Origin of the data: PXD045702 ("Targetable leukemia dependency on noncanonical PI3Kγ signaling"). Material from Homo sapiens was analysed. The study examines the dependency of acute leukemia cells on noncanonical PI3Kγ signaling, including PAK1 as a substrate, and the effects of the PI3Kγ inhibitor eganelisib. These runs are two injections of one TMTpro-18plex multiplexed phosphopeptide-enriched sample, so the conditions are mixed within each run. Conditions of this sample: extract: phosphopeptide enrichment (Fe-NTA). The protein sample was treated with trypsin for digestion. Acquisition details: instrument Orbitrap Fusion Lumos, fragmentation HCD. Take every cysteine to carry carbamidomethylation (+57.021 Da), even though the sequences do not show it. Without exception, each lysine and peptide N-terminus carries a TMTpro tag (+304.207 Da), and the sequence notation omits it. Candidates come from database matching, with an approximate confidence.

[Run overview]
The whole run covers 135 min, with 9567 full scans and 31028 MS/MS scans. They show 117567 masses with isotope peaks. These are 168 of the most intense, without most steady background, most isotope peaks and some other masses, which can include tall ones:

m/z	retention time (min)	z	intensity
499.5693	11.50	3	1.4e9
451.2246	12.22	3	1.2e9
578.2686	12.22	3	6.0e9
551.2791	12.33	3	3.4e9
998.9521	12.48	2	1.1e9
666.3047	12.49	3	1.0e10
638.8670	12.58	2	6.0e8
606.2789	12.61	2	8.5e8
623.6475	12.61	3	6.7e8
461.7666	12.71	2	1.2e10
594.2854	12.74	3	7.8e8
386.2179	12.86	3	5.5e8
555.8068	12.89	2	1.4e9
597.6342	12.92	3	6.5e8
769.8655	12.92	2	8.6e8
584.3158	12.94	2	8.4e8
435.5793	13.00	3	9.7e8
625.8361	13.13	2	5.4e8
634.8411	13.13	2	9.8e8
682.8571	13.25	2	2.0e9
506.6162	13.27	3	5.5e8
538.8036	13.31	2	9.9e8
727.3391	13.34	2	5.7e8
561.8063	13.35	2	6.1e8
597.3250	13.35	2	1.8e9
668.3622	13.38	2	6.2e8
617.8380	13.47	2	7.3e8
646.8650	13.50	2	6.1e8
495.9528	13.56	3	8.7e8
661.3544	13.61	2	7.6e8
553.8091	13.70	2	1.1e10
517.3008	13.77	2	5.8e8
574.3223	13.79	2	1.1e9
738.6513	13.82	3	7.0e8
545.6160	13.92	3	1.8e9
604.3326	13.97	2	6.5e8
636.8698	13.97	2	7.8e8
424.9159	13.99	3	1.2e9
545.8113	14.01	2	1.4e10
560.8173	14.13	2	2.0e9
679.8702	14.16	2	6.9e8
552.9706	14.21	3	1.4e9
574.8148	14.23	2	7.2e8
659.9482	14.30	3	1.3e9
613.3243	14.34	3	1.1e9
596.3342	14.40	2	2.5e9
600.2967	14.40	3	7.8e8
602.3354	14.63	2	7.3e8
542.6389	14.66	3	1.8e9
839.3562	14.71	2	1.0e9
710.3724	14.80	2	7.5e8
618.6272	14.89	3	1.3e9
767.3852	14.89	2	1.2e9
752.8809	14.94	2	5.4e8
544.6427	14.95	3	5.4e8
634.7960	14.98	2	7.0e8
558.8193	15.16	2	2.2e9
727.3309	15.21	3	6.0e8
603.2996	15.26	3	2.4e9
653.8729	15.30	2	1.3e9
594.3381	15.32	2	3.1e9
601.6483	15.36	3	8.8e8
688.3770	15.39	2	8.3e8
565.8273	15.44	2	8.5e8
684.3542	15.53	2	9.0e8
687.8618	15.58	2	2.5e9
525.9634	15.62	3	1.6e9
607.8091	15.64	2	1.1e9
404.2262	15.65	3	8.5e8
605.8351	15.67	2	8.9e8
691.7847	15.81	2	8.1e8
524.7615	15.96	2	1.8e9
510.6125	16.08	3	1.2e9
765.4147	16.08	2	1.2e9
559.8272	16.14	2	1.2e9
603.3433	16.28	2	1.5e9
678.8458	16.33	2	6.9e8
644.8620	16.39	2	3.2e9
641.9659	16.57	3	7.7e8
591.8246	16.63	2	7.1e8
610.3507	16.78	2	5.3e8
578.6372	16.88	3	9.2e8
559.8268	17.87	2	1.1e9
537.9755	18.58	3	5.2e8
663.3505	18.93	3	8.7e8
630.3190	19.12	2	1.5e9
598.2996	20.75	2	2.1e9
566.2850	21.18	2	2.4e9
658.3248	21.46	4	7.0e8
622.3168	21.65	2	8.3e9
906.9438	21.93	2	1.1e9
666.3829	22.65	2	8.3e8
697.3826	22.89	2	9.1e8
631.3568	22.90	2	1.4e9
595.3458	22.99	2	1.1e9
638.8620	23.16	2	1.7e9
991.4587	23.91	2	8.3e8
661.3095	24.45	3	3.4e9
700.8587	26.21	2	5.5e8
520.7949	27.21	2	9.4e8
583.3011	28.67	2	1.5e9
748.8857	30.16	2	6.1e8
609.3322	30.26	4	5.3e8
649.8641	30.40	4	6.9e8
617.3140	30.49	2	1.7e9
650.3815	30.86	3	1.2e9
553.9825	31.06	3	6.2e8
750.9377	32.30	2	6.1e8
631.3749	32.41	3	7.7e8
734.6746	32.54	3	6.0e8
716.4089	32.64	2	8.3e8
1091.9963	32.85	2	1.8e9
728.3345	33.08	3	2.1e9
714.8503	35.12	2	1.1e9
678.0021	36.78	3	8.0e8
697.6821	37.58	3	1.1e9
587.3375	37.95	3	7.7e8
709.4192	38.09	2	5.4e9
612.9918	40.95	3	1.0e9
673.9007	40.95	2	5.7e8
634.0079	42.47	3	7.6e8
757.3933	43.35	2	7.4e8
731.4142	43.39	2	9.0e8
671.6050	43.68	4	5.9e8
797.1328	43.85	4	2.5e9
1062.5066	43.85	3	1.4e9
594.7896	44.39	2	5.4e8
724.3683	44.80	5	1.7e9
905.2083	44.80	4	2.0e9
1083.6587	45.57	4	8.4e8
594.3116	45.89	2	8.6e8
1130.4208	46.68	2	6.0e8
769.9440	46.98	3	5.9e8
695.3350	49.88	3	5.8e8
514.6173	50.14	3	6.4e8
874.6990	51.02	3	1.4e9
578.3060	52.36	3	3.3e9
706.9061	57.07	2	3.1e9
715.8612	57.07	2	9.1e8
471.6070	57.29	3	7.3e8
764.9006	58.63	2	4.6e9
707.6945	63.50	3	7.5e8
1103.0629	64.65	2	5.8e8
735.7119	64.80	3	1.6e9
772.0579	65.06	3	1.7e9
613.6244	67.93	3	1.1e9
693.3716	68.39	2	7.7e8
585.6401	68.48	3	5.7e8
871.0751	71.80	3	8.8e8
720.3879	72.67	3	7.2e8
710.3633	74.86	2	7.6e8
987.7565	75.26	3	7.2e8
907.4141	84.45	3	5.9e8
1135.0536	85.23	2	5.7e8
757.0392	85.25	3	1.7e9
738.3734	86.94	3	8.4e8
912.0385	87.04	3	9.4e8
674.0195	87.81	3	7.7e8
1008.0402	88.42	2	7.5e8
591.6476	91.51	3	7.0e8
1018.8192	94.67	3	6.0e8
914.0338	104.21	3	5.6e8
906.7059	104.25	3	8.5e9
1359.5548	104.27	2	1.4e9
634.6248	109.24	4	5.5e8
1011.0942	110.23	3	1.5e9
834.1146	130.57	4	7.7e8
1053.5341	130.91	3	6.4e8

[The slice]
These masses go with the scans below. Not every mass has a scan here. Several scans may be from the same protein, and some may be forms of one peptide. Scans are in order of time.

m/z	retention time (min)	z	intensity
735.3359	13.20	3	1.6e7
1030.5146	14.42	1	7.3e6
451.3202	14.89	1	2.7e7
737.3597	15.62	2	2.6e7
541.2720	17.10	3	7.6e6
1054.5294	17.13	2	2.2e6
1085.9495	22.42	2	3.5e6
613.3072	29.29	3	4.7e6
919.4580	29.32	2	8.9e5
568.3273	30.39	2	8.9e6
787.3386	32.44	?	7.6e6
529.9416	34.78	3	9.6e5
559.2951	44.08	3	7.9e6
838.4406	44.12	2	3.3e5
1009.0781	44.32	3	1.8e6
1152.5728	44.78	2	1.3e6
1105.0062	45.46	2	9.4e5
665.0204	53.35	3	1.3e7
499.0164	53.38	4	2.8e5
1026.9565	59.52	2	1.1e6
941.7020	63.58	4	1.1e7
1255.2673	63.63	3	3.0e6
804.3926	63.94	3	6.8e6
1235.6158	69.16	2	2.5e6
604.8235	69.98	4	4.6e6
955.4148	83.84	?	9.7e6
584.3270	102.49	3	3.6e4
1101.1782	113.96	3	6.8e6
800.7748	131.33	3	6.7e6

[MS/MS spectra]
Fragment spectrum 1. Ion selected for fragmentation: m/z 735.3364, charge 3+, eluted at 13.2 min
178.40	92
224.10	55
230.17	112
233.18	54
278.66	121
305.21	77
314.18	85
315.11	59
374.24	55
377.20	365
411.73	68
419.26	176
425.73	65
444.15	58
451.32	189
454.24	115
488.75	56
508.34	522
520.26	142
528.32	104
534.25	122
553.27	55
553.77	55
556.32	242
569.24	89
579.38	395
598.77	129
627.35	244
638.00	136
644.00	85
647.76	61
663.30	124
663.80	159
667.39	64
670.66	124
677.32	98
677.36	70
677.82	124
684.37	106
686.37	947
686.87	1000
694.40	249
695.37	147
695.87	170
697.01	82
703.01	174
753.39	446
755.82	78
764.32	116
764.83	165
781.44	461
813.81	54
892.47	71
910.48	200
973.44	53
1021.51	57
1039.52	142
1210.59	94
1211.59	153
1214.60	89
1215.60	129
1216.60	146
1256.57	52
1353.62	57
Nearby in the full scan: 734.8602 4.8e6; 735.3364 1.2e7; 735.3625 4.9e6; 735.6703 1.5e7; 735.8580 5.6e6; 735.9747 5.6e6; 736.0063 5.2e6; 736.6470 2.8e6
Ion assignments: y1 451.32, y2 508.34, y3 579.38, y4 694.40, y5 781.44, y6 910.48, y7 1039.52, y9 1256.57, y10 1353.62, y10 2+ 677.32, b1 419.26, b2 556.32, b2 2+ 278.66, b3 627.35, b3 2+ 314.18, b4 684.37, b9 2+ 647.76, y6-H2O 892.47, y7-H2O 1021.51, b5-H3PO4 753.39, b5-H3PO4 2+ 377.20, b6-H3PO4 2+ 425.73, b7-H3PO4 2+ 454.24, b8-H3PO4 2+ 534.25, b9-H3PO4 2+ 598.77, b10-H3PO4 2+ 663.30, b12-H3PO4 2+ 764.32, a2 528.32, int(PGC) 315.11, int(PGCE) 444.15, whole tag 305.21, b10-H3PO4 2+ isotope 663.80, y10 2+ isotope 677.82, b12-H3PO4 2+ isotope 764.83
Likeliest peptide: NHAGS(ph)PGCEESDAGK 0.99

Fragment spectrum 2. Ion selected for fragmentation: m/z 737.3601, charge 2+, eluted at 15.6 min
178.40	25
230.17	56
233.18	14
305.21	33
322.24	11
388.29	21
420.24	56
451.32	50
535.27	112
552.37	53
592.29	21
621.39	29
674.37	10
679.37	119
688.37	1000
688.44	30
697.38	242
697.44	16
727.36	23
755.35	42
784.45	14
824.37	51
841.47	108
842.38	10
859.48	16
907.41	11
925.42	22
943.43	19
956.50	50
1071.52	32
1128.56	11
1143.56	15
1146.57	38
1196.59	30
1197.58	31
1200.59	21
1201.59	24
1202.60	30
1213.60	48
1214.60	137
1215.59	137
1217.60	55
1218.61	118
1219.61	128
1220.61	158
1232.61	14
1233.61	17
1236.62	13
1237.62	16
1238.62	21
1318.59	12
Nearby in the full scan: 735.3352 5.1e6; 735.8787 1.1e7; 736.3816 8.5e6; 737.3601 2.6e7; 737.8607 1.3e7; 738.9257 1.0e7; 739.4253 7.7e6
Ion assignments: y1 451.32, y2 552.37, b1 420.24, b2 535.27, b3 592.29, b4 755.35, y3-H3PO4 621.39, y4-H3PO4 784.45, y5-H3PO4 841.47, y6-H3PO4 956.50, b5-H3PO4 824.37, b6-H3PO4 925.42, a4 727.36, precursor-H3PO4 2+ 688.37, whole tag 305.21
Likeliest peptide: DDGYS(ph)TK 0.95

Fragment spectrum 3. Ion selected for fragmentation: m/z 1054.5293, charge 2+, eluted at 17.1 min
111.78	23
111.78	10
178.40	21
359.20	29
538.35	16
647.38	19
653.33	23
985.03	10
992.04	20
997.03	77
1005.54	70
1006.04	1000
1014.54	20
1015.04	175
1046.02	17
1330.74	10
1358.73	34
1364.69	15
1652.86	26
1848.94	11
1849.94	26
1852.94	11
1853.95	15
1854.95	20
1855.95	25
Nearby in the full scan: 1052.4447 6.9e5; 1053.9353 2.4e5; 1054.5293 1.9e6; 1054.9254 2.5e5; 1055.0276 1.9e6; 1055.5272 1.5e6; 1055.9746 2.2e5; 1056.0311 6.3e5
Ion assignments: y2 538.35, precursor-H3PO4 2+ 1005.54, precursor-NH3 2+ 1046.02
Likeliest peptide: NRS(ph)AEEGELAESK 0.60

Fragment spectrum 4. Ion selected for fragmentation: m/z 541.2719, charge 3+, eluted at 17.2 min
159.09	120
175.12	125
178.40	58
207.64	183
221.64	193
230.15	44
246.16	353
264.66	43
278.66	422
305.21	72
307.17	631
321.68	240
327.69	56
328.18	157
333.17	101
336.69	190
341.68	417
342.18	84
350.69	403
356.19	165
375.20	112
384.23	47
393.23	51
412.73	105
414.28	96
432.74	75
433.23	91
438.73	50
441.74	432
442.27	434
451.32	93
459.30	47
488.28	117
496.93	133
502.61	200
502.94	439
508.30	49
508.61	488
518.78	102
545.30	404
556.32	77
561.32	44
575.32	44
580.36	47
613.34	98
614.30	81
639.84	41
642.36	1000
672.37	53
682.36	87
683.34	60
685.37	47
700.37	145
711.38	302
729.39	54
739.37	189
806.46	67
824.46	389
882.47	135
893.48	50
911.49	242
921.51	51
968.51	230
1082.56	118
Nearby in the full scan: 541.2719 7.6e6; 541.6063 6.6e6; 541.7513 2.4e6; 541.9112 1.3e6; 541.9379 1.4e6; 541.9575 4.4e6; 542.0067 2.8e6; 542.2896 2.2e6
Ion assignments: y1 175.12, y2 246.16, y3 375.20, y4 488.28, y5 545.30, y6 642.36, y6 2+ 321.68, b1 442.27, b1 2+ 221.64, b2 556.32, b2 2+ 278.66, b3 613.34, b3 2+ 307.17, b4 700.37, b4 2+ 350.69, y7-H3PO4 711.38, y7-H3PO4 2+ 356.19, y8-H3PO4 824.46, y8-H3PO4 2+ 412.73, y9-H3PO4 911.49, y10-H3PO4 968.51, y11-H3PO4 1082.56, b4-H2O 682.36, b4-NH3 683.34, b4-H2O 2+ 341.68, b4-NH3 2+ 342.18, b6-H3PO4 882.47, b6-H3PO4 2+ 441.74, b8-H3PO4 2+ 518.78, b9-H3PO4 2+ 575.32, b10-H3PO4 2+ 639.84, a1 414.28, a4 672.37, precursor-H3PO4 3+ 508.61, whole tag 305.21
Likeliest peptide: HNGSLS(ph)PGLEAR 0.99

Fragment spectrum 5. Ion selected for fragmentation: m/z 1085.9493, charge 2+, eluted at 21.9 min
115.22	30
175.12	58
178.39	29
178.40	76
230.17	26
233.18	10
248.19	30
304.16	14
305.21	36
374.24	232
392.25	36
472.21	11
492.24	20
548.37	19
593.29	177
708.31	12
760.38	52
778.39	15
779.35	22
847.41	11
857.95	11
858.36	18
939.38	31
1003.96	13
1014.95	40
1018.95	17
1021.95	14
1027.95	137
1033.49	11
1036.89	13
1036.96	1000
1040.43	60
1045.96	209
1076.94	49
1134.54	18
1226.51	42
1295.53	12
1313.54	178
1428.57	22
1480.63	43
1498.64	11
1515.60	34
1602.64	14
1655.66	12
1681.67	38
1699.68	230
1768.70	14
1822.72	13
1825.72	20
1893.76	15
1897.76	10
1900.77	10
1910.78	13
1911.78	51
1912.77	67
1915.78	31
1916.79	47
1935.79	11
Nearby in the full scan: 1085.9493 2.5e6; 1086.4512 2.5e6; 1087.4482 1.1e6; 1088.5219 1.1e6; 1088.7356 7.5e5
Ion assignments: y1 175.12, y2 304.16, y4 492.24, y5 593.29, y6 708.31, y7 779.35, y8 939.38, y9 1040.43, y10 1226.51, y11 1313.54, y12 1428.57, y13 1515.60, y14 1602.64, y15 1699.68, b1 472.21, b5 858.36, y11-H2O 1295.53, y15-H2O 1681.67, b5-H3PO4 760.38, b6-H3PO4 847.41, b7-H3PO4 1033.49, b8-H3PO4 1134.54, b11-H3PO4 1480.63, precursor-H3PO4 2+ 1036.96, precursor-H2O 2+ 1076.94, whole tag 305.21
Likeliest peptide: S(ph)PSSDSWTCADTSTER 0.99

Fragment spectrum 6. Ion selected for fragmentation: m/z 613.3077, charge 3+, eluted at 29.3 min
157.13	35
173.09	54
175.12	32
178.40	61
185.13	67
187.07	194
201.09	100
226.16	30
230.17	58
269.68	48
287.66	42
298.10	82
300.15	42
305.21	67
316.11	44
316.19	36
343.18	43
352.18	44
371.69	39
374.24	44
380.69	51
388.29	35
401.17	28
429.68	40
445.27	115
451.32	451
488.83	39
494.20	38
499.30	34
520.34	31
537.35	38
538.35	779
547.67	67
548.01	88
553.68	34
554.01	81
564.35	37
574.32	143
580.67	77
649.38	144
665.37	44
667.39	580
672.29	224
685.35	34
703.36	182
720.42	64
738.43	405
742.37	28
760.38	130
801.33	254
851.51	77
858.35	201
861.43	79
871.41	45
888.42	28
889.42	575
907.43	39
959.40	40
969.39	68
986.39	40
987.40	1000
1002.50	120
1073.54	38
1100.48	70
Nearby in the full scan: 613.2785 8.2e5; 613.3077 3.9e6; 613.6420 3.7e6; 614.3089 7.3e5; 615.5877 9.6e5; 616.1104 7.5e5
Ion assignments: y1 451.32, y1 2+ 226.16, y2 538.35, y2 2+ 269.68, y3 667.39, y4 738.43, y5 851.51, b3 672.29, b4 801.33, b5 858.35, b6 987.40, b7 1100.48, y2-H2O 520.34, y3-H2O 649.38, y4-H2O 720.42, b2-H3PO4 445.27, b3-H3PO4 574.32, b4-H3PO4 703.36, b5-H3PO4 760.38, b6-H3PO4 889.42, b6-H2O 969.39, b7-H3PO4 1002.50, b8-H3PO4 1073.54, a6 959.40, int(LA-CO) 157.13, int(AE-CO) 173.09, int(LA) 185.13, int(EG) 187.07, int(AE) 201.09, int(EEG-H2O) 298.10, int(GEL) 300.15, int(EEG) 316.11, whole tag 305.21
Likeliest peptide: S(ph)AEEGELAESK 0.99

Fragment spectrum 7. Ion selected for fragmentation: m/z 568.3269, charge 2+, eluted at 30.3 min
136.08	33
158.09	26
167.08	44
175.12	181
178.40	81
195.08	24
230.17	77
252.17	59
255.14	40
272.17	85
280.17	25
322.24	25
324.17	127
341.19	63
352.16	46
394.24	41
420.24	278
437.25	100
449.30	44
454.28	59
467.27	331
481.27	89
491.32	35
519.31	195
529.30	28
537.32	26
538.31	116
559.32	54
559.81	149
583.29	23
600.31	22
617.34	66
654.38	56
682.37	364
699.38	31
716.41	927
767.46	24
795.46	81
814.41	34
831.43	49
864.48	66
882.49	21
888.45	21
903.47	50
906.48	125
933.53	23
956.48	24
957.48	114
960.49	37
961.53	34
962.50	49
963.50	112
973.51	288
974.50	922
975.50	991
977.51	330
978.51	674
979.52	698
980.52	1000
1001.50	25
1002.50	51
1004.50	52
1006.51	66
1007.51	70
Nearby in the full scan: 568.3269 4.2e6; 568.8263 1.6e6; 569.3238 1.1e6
Ion assignments: y1 175.12, y2 272.17, y3 341.19, y4 454.28, y5 617.34, y6 716.41, b1 420.24, b2 519.31, b3 682.37, b4 795.46, b5 864.48, b6 961.53, y1-NH3 158.09, y2-NH3 255.14, y3-NH3 324.17, y4-NH3 437.25, y5-NH3 600.31, y6-NH3 699.38, a2 491.32, a3 654.38, a4 767.46, a6 933.53, precursor-H2O 2+ 559.32, precursor-NH3 2+ 559.81, int(LS(-h2o)P) 280.17, imm Y 136.08
Likeliest peptide: DVYLS(-h2o)PR 0.90

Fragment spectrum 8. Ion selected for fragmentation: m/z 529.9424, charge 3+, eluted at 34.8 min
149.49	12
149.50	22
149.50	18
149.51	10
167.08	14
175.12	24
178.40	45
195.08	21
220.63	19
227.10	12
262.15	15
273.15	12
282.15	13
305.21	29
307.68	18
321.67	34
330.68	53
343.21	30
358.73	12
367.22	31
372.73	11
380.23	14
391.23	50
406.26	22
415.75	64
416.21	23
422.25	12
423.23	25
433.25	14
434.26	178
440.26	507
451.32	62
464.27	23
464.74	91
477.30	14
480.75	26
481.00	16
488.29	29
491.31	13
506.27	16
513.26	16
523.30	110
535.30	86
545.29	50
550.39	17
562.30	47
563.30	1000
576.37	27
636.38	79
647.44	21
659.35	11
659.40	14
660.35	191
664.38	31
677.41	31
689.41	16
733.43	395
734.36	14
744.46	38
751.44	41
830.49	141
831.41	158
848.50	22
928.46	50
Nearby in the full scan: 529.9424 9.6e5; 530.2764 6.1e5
Ion assignments: y1 175.12, y3 343.21, y4 440.26, y4 2+ 220.63, y6 734.36, y7 831.41, y7 2+ 416.21, y8 928.46, y8 2+ 464.74, y9 2+ 513.26, b1 434.26, b2 563.30, b3 660.35, y4-H2O 422.25, y4-NH3 423.23, y5-H3PO4 523.30, y5-H3PO4 2+ 262.15, y6-H3PO4 636.38, y7-H3PO4 733.43, y7-H3PO4 2+ 367.22, y8-H3PO4 830.49, y8-H3PO4 2+ 415.75, y9-H3PO4 2+ 464.27, b2-H2O 545.29, a1 406.26, a2 535.30, int(EP) 227.10, whole tag 305.21
Likeliest peptide: EEPPPLT(ph)PPAR 0.99

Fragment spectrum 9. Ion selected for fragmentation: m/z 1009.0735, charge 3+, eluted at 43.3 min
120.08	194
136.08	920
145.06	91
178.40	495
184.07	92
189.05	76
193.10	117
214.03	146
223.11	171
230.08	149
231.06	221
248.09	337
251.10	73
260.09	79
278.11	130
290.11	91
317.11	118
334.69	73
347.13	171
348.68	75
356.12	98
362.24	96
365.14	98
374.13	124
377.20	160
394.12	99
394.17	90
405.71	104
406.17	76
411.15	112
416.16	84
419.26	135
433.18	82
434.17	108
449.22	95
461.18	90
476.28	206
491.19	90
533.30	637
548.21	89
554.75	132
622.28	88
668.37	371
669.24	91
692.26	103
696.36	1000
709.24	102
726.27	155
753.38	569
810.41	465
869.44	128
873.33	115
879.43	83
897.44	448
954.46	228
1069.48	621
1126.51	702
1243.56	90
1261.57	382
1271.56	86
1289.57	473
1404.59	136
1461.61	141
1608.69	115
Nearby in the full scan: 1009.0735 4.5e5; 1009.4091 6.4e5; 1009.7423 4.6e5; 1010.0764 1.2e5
Ion assignments: nothing assigned
Likeliest peptide: not identified

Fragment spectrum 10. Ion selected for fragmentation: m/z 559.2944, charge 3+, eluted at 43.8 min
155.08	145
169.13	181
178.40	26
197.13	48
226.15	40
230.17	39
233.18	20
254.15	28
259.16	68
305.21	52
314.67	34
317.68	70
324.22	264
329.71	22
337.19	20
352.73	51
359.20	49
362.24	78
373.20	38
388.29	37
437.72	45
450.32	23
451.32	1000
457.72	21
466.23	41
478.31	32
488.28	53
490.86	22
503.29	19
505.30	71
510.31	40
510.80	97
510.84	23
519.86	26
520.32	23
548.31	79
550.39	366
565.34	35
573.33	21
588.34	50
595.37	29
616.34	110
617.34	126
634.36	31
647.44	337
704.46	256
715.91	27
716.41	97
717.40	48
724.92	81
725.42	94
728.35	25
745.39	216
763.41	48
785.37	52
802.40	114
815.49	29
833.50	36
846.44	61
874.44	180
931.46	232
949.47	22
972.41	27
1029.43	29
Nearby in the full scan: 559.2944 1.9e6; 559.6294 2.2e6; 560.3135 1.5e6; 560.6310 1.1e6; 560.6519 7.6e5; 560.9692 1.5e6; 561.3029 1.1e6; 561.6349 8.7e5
Ion assignments: y1 451.32, y2 550.39, y3 647.44, y3 2+ 324.22, y4 704.46, y4 2+ 352.73, y5 833.50, b1 362.24, b2 548.31, b5 972.41, b6 1029.43, y5-H2O 815.49, b3-H3PO4 617.34, b4-H3PO4 745.39, b5-H3PO4 874.44, b6-H3PO4 931.46, a2 520.32, int(GP) 155.08, int(PV-CO) 169.13, int(PV) 197.13, int(GPV) 254.15, whole tag 305.21
Likeliest peptide: GWS(ph)QEGPVK 0.99

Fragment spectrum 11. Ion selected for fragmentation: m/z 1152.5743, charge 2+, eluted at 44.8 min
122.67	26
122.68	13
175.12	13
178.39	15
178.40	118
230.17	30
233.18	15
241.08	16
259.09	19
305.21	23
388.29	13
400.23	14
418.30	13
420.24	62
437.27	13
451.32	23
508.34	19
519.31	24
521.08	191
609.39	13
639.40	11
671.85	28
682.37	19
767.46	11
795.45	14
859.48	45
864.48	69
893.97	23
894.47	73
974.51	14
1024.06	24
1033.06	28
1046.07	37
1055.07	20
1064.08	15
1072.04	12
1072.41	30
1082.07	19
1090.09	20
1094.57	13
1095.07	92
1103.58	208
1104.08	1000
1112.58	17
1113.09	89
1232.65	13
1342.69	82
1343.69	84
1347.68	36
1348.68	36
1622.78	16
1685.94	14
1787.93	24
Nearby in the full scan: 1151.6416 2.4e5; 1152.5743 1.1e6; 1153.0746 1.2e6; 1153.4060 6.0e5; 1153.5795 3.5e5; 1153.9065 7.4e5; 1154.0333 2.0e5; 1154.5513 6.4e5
Relative to scan 7, the neutral mass is about 1168.49 Da heavier. The peaks in common include scan 7's b1, b2, b3 and b4. Shifted by that mass: scan 7's y4 to 1622.78 (y11 here).
Ion assignments: y1 451.32, y3 639.40, y5 859.48, y6 974.51, y9 1342.69, y9 2+ 671.85, y11 1622.78, b1 420.24, b2 519.31, b3 682.37, b4 795.45, y13-H3PO4 2+ 893.97, b5-H3PO4 864.48, b8-H3PO4 1232.65, b9-H3PO4 1347.68, a4 767.46, precursor-H3PO4 2+ 1103.58, whole tag 305.21, y9 isotope 1343.69, b9-H3PO4 isotope 1348.68
Likeliest peptide: DVYLS(ph)PRDDGYSTK 0.99

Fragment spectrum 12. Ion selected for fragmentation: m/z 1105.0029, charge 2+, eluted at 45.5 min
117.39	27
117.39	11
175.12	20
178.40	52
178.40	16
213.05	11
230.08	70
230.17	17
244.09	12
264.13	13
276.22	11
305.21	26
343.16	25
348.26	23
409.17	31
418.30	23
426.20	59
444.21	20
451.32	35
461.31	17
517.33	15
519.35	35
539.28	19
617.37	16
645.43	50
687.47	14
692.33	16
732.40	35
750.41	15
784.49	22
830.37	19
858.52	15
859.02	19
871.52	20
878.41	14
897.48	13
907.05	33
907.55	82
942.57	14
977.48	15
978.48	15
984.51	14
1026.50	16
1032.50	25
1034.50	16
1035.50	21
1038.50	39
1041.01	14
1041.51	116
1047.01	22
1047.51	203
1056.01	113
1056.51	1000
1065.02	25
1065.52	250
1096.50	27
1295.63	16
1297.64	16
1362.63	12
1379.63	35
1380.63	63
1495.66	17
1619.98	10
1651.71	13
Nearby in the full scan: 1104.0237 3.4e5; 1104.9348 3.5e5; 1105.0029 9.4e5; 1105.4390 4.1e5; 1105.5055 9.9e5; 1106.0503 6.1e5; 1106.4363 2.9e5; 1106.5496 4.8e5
Ion assignments: y1 175.12, y7 692.33, y8 878.41, y9 977.48, y12 1379.63, b1 461.31, b4 830.37, b3-H3PO4 617.37, b4-H3PO4 732.40, precursor-H3PO4 2+ 1056.01, precursor-NH3 2+ 1096.50, whole tag 305.21, y9 isotope 978.48
Likeliest peptide: RS(ph)SDSWEVWGSASTNR 0.50; RSS(ph)DSWEVWGSASTNR 0.40
The peaks do not settle the modification site.

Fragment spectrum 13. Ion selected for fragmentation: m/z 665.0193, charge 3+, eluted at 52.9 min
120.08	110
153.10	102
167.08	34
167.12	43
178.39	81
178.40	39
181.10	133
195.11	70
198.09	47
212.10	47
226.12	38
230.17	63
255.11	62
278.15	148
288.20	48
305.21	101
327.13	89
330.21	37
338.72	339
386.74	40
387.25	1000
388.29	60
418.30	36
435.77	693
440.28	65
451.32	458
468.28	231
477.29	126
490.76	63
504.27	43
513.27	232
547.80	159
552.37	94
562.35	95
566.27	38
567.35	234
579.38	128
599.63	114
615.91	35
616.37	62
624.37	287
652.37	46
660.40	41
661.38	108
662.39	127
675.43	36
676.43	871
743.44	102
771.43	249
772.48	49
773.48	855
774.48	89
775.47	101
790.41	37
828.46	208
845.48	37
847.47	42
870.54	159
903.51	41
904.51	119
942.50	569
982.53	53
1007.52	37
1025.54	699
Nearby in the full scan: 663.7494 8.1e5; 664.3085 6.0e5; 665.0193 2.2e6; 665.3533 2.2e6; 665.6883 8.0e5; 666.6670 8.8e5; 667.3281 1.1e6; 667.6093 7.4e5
Ion assignments: y1 451.32, y2 579.38, y3 676.43, y3 2+ 338.72, y4 773.48, y4 2+ 387.25, y5 870.54, y5 2+ 435.77, b1 468.28, b2 567.35, b3 624.37, b4 771.43, b5 828.46, b6 942.50, y2-NH3 562.35, y3-NH3 2+ 330.21, y6-H3PO4 2+ 477.29, b7-H3PO4 1025.54, a1 440.28, a4 743.44, int(PP-CO) 167.12, int(PP) 195.11, int(PQ) 226.12, imm F 120.08, whole tag 305.21
Likeliest peptide: YVGFGNT(ph)PPPQK 0.99

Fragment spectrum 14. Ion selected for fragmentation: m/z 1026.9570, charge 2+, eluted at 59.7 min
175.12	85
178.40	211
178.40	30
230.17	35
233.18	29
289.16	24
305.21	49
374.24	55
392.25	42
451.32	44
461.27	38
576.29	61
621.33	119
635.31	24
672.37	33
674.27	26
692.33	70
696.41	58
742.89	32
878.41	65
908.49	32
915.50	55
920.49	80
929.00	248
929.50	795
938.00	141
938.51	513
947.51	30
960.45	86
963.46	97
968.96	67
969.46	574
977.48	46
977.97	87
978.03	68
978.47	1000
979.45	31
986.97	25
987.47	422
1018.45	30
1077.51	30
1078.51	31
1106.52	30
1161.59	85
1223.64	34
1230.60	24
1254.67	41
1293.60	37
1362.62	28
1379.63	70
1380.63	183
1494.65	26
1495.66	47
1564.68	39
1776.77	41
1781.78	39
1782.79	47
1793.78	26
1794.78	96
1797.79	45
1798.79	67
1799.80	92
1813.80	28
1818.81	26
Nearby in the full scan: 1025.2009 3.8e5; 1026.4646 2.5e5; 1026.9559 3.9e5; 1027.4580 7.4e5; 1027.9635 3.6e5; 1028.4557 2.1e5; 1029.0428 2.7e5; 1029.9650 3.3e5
Ion assignments: y1 175.12, y2 289.16, y6 635.31, y7 692.33, y8 878.41, y9 977.48, y10 1106.52, y12 1379.63, y13 1494.65, b1 392.25, b3 674.27, y9-NH3 960.45, b2-H3PO4 461.27, b3-H3PO4 576.29, b7-H3PO4 1077.51, precursor-H3PO4 2+ 977.97, whole tag 305.21, b7-H3PO4 isotope 1078.51, y13 isotope 1495.66
Likeliest peptide: SS(ph)DSWEVWGSASTNR 0.60; S(ph)SDSWEVWGSASTNR 0.40
The peaks do not settle the modification site.

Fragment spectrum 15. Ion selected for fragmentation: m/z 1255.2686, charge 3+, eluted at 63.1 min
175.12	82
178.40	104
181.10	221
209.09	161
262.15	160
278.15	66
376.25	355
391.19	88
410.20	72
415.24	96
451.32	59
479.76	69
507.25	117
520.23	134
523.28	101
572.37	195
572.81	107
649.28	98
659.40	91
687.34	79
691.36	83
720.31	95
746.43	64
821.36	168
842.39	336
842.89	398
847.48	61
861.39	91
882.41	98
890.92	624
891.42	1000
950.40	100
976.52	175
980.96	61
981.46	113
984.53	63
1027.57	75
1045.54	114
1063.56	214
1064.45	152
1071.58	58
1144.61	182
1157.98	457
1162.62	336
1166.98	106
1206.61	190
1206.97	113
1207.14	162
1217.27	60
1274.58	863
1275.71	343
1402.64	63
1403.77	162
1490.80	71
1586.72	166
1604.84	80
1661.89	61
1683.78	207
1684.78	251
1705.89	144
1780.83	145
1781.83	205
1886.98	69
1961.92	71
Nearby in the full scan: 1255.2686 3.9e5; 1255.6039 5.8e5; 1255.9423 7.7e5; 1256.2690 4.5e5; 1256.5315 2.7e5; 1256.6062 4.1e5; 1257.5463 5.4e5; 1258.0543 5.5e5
Ion assignments: y1 175.12, y2 262.15, y3 391.19, y4 520.23, y5 649.28, y6 720.31, y7 821.36, y8 950.40, y9 1064.45, y11 1274.58, y12 1402.64, y14 1586.72, y15 1683.78, y15 2+ 842.39, y16 1780.83, y16 2+ 890.92, b1 376.25, b3 572.37, b4 659.40, b5 746.43, b6 847.48, b7 976.52, b8 1063.56, b9 1162.62, b10 1275.71, b11 1403.77, b12 1490.80, b13 1604.84, b14 1705.89, y16-NH3 2+ 882.41, y18-H3PO4 2+ 980.96, b8-H2O 1045.54, b9-H2O 1144.61, int(PPSQ) 410.20, int(PPPSQ) 507.25, y15 2+ isotope 842.89, y16 2+ isotope 891.42, y18-H3PO4 2+ isotope 981.46, y15 isotope 1684.78, y16 isotope 1781.83
Likeliest peptide: APVSSTESVIQSNTPT(ph)PPPSQPLNETAEEESR 0.98

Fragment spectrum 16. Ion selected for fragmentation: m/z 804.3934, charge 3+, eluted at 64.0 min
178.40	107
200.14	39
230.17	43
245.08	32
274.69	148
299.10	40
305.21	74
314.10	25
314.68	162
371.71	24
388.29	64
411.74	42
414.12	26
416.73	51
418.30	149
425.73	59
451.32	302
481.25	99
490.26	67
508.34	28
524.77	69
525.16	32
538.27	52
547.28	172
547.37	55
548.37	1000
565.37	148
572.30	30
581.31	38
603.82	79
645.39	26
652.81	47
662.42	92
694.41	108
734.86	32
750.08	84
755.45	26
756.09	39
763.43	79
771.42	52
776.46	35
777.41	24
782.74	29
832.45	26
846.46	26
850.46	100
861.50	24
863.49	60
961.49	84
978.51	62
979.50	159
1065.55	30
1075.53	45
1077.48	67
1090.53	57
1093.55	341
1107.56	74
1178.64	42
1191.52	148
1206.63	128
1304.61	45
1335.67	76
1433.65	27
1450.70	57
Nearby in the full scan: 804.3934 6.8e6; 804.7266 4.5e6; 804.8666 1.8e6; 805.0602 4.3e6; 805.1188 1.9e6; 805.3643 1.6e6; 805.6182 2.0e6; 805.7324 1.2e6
Ion assignments: y1 451.32, y2 548.37, y2 2+ 274.69, y3 662.42, y4 776.46, y5 863.49, y6 978.51, y7 1107.56, b1 418.30, b2 565.37, b3 694.41, b6 1077.48, b7 1191.52, b8 1304.61, b9 1433.65, y3-NH3 645.39, y5-NH3 846.46, y6-NH3 961.49, y6-NH3 2+ 481.25, y7-NH3 1090.53, b4-H3PO4 763.43, b5-H3PO4 850.46, b6-H3PO4 979.50, b7-H3PO4 1093.55, b8-H3PO4 1206.63, b9-H3PO4 1335.67, b10-H3PO4 1450.70, int(ED) 245.08, whole tag 305.21
Likeliest peptide: LFES(ph)SENIEDSNNPK 0.75; LFESS(ph)ENIEDSNNPK 0.25
The peaks do not settle the modification site.

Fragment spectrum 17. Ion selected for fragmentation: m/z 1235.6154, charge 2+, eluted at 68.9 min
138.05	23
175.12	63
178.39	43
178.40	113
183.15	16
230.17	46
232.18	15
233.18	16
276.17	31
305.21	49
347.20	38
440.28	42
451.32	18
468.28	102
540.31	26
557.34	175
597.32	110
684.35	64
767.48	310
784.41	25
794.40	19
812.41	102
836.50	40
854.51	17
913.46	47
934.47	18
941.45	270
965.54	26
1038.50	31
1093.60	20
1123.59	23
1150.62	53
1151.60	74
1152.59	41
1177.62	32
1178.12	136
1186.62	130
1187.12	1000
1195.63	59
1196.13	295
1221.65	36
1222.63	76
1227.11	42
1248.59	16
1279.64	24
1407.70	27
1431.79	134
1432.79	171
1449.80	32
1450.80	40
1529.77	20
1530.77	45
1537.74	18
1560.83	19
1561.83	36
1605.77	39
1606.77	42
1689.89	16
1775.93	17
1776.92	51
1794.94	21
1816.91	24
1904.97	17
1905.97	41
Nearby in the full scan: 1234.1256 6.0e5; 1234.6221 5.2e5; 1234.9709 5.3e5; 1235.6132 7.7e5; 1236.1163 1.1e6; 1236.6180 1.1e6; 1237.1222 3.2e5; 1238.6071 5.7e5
Ion assignments: y1 175.12, y2 276.17, y3 347.20, y5 557.34, y7 767.48, y8 934.47, y11 1248.59, y14 1529.77, b1 468.28, b2 597.32, b3 684.35, b4 812.41, b5 941.45, b6 1038.50, b8 1222.63, b9 1279.64, b10 1407.70, y5-NH3 540.31, y8-H3PO4 836.50, y9-H3PO4 965.54, y10-H3PO4 1093.60, y11-H3PO4 1150.62, y12-H3PO4 1221.65, y14-H3PO4 1431.79, y15-H3PO4 1560.83, y17-H3PO4 1775.93, y18-H3PO4 1904.97, b4-H2O 794.40, b12-H3PO4 1605.77, a1 440.28, a4 784.41, a5 913.46, precursor-H3PO4 2+ 1186.62, precursor-NH3 2+ 1227.11, whole tag 305.21, y14-H3PO4 isotope 1432.79, y15-H3PO4 isotope 1561.83, b12-H3PO4 isotope 1606.77
Likeliest peptide: YESQEPLAGQES(ph)PLPLATR 0.99

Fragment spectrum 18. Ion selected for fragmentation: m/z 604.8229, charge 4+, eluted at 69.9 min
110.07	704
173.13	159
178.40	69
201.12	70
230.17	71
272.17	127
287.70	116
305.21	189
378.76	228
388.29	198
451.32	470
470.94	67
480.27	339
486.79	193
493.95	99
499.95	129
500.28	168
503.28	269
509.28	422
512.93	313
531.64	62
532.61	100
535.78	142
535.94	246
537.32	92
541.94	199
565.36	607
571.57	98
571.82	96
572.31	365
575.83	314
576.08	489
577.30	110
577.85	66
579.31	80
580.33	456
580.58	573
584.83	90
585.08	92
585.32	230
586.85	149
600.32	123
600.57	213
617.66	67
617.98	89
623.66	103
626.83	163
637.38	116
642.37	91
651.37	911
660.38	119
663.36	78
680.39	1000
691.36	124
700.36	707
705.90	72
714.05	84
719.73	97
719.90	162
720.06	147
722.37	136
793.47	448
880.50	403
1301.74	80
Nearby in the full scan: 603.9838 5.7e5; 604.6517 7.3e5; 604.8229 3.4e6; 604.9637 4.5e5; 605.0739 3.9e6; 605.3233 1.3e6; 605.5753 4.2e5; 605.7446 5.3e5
Ion assignments: y1 451.32, y2 565.36, y3 680.39, y4 793.47, y5 880.50, y6 2+ 509.28, b2 2+ 287.70, b6 2+ 535.78, b9 2+ 700.36, b10 3+ 512.93, b11 3+ 541.94, b13 3+ 617.98, y3-NH3 663.36, y6-H2O 2+ 500.28, y10-H2O 2+ 722.37, b4-H3PO4 2+ 378.76, b6-H3PO4 2+ 486.79, b7-H3PO4 2+ 537.32, b7-H2O 2+ 577.30, b8-H3PO4 2+ 586.85, b8-H2O 2+ 626.83, b9-H3PO4 1301.74, b9-H3PO4 2+ 651.37, b9-H2O 2+ 691.36, b10-H3PO4 2+ 719.90, precursor-H3PO4 4+ 580.33, precursor-H2O 4+ 600.32, precursor-NH3 4+ 600.57, int(TV-CO) 173.13, int(TV) 201.12, imm H 110.07, whole tag 305.21, precursor-H3PO4 4+ isotope 580.58
Likeliest peptide: LRLS(ph)TDTVEHSLDNK 0.95

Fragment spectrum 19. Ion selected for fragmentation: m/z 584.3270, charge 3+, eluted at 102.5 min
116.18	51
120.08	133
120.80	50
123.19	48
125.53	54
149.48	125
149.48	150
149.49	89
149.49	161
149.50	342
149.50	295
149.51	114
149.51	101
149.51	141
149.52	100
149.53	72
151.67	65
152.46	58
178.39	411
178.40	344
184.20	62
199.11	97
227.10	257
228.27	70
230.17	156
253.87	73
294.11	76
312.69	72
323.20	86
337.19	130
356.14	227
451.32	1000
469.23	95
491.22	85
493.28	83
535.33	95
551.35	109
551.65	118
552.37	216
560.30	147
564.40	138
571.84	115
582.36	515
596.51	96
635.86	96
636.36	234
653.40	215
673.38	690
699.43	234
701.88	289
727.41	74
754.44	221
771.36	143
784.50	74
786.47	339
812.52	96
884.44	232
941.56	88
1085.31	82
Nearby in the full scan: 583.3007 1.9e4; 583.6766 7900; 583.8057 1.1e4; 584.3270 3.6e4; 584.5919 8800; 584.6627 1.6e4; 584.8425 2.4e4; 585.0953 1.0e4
Ion assignments: y1 451.32, y2 582.36, y3 653.40, y4 754.44, b4 771.36, b5 884.44, b3-H3PO4 560.30, b4-H3PO4 673.38, b5-H3PO4 786.47
Likeliest peptide: ADS(ph)LLLTAMK 0.99

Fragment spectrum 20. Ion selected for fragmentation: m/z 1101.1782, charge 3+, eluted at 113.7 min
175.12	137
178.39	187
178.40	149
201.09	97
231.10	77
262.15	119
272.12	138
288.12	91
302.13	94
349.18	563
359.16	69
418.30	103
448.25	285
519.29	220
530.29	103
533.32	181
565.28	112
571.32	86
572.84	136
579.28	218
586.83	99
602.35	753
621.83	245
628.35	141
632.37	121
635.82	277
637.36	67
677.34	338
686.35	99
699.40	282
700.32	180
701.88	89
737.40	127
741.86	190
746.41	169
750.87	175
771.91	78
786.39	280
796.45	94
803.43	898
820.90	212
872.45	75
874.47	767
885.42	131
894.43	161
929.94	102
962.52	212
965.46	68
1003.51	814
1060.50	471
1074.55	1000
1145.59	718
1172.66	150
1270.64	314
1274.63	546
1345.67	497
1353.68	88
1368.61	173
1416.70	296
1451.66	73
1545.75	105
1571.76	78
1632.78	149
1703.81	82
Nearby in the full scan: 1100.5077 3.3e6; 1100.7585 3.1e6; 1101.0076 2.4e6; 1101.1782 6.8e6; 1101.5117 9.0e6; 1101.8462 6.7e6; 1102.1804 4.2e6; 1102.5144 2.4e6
Ion assignments: y1 175.12, y2 262.15, y3 349.18, y4 448.25, y5 519.29, y6 632.37, y7 746.41, y8 803.43, y9 874.47, y10 1003.51, y11 1074.55, y12 1145.59, y13 1274.63, y14 1345.67, y15 1416.70, y16 1545.75, y17 1632.78, y18 1703.81, b1 418.30, b2 533.32, b3 700.32, b5 894.43, b9 1368.61, b3-H3PO4 602.35, b4-H3PO4 699.40, b5-H3PO4 796.45, b7-H3PO4 1060.50, b9-H3PO4 1270.64, b10-H2O 1451.66, b12-H3PO4 1571.76, int(EA) 201.09, int(TE) 231.10, int(EAA) 272.12, int(EAS) 288.12, int(TEA) 302.13, int(ASEA) 359.16
Likeliest peptide: LDS(ph)PPPS(ph)PITEASEAAEAAEAGNLAVSSR 0.99

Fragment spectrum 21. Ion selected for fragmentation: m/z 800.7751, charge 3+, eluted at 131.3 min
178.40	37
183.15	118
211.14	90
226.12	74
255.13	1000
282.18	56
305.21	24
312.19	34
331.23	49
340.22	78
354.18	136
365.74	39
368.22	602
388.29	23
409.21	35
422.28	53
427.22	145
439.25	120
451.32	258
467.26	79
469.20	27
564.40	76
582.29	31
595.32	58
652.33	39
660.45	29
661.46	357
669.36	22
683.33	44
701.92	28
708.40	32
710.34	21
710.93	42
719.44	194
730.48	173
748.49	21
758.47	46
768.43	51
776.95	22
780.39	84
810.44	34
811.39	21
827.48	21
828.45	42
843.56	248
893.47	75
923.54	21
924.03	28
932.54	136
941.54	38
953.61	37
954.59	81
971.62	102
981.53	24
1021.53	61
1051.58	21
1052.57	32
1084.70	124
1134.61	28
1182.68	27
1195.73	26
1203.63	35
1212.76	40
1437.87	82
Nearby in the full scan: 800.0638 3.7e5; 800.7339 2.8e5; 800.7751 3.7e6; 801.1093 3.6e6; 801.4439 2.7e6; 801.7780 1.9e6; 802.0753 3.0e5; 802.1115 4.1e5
Ion assignments: nothing assigned
Likeliest peptide: none found

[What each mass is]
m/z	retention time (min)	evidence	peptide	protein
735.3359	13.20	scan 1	NHAGS(ph)PGCEESDAGK	CASP2
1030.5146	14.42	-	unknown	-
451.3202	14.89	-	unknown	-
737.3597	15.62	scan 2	DDGYS(ph)TK	RBMX (or a close relative)
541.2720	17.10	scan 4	HNGSLS(ph)PGLEAR	TNKS1BP1
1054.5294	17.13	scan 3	NRS(ph)AEEGELAESK (uncertain)	TNKS1BP1, if the peptide is right
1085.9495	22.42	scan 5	S(ph)PSSDSWTCADTSTER	ARFGAP1
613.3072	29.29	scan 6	S(ph)AEEGELAESK	TNKS1BP1
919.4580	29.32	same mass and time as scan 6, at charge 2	S(ph)AEEGELAESK	TNKS1BP1
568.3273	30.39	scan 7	DVYLS(-h2o)PR	RBMX (or a close relative)
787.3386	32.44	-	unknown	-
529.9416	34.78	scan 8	EEPPPLT(ph)PPAR	TNKS1BP1
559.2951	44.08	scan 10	GWS(ph)QEGPVK	TNKS1BP1
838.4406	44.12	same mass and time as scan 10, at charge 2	GWS(ph)QEGPVK	TNKS1BP1
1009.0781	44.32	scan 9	unknown	-
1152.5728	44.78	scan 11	DVYLS(ph)PRDDGYSTK	RBMX (or a close relative)
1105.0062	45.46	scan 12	RS(ph)SDSWEVWGSASTNR (site uncertain)	ARFGAP1
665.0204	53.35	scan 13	YVGFGNT(ph)PPPQK	ARFGAP1
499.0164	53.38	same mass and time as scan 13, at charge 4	YVGFGNT(ph)PPPQK	ARFGAP1
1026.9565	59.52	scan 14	SS(ph)DSWEVWGSASTNR (site uncertain)	ARFGAP1
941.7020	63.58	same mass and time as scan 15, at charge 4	APVSSTESVIQSNTPT(ph)PPPSQPLNETAEEESR	EML4
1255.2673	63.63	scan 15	APVSSTESVIQSNTPT(ph)PPPSQPLNETAEEESR	EML4
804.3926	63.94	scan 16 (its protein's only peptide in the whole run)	LFES(ph)SENIEDSNNPK (site uncertain)	EVI2B (rests on one peptide)
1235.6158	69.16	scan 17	YESQEPLAGQES(ph)PLPLATR	TNKS1BP1
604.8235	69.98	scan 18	LRLS(ph)TDTVEHSLDNK	CASP2
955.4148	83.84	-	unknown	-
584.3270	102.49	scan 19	ADS(ph)LLLTAMK	SREBF1
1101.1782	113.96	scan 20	LDS(ph)PPPS(ph)PITEASEAAEAAEAGNLAVSSR	TNKS1BP1
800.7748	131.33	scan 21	unknown	-

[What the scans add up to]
- Scans 1 and 18: 2 peptides of Caspase-2 (CASP2, P42575). These scans cover residues 154-168 and 336-350 of its 452 residues.
- Scans 2, 7 and 11: 3 peptides of RNA-binding motif protein, X chromosome (RBMX, P38159). These scans cover residues 204-217 of its 391 residues. Each could also come from a close relative.
- Scans 4, 6, 8, 10, 17 and 20: 6 peptides of 182 kDa tankyrase-1-binding protein (TNKS1BP1, Q9C0C2). These scans cover residues 125-135, 219-227, 492-520, 590-608, 1380-1391 and 1666-1676 of its 1729 residues. Scan 3 may belong here too.
- Scans 5, 12, 13 and 14: 4 peptides of ADP-ribosylation factor GTPase-activating protein 1 (ARFGAP1, Q8N6T3). These scans cover residues 183-194 and 343-374 of its 406 residues.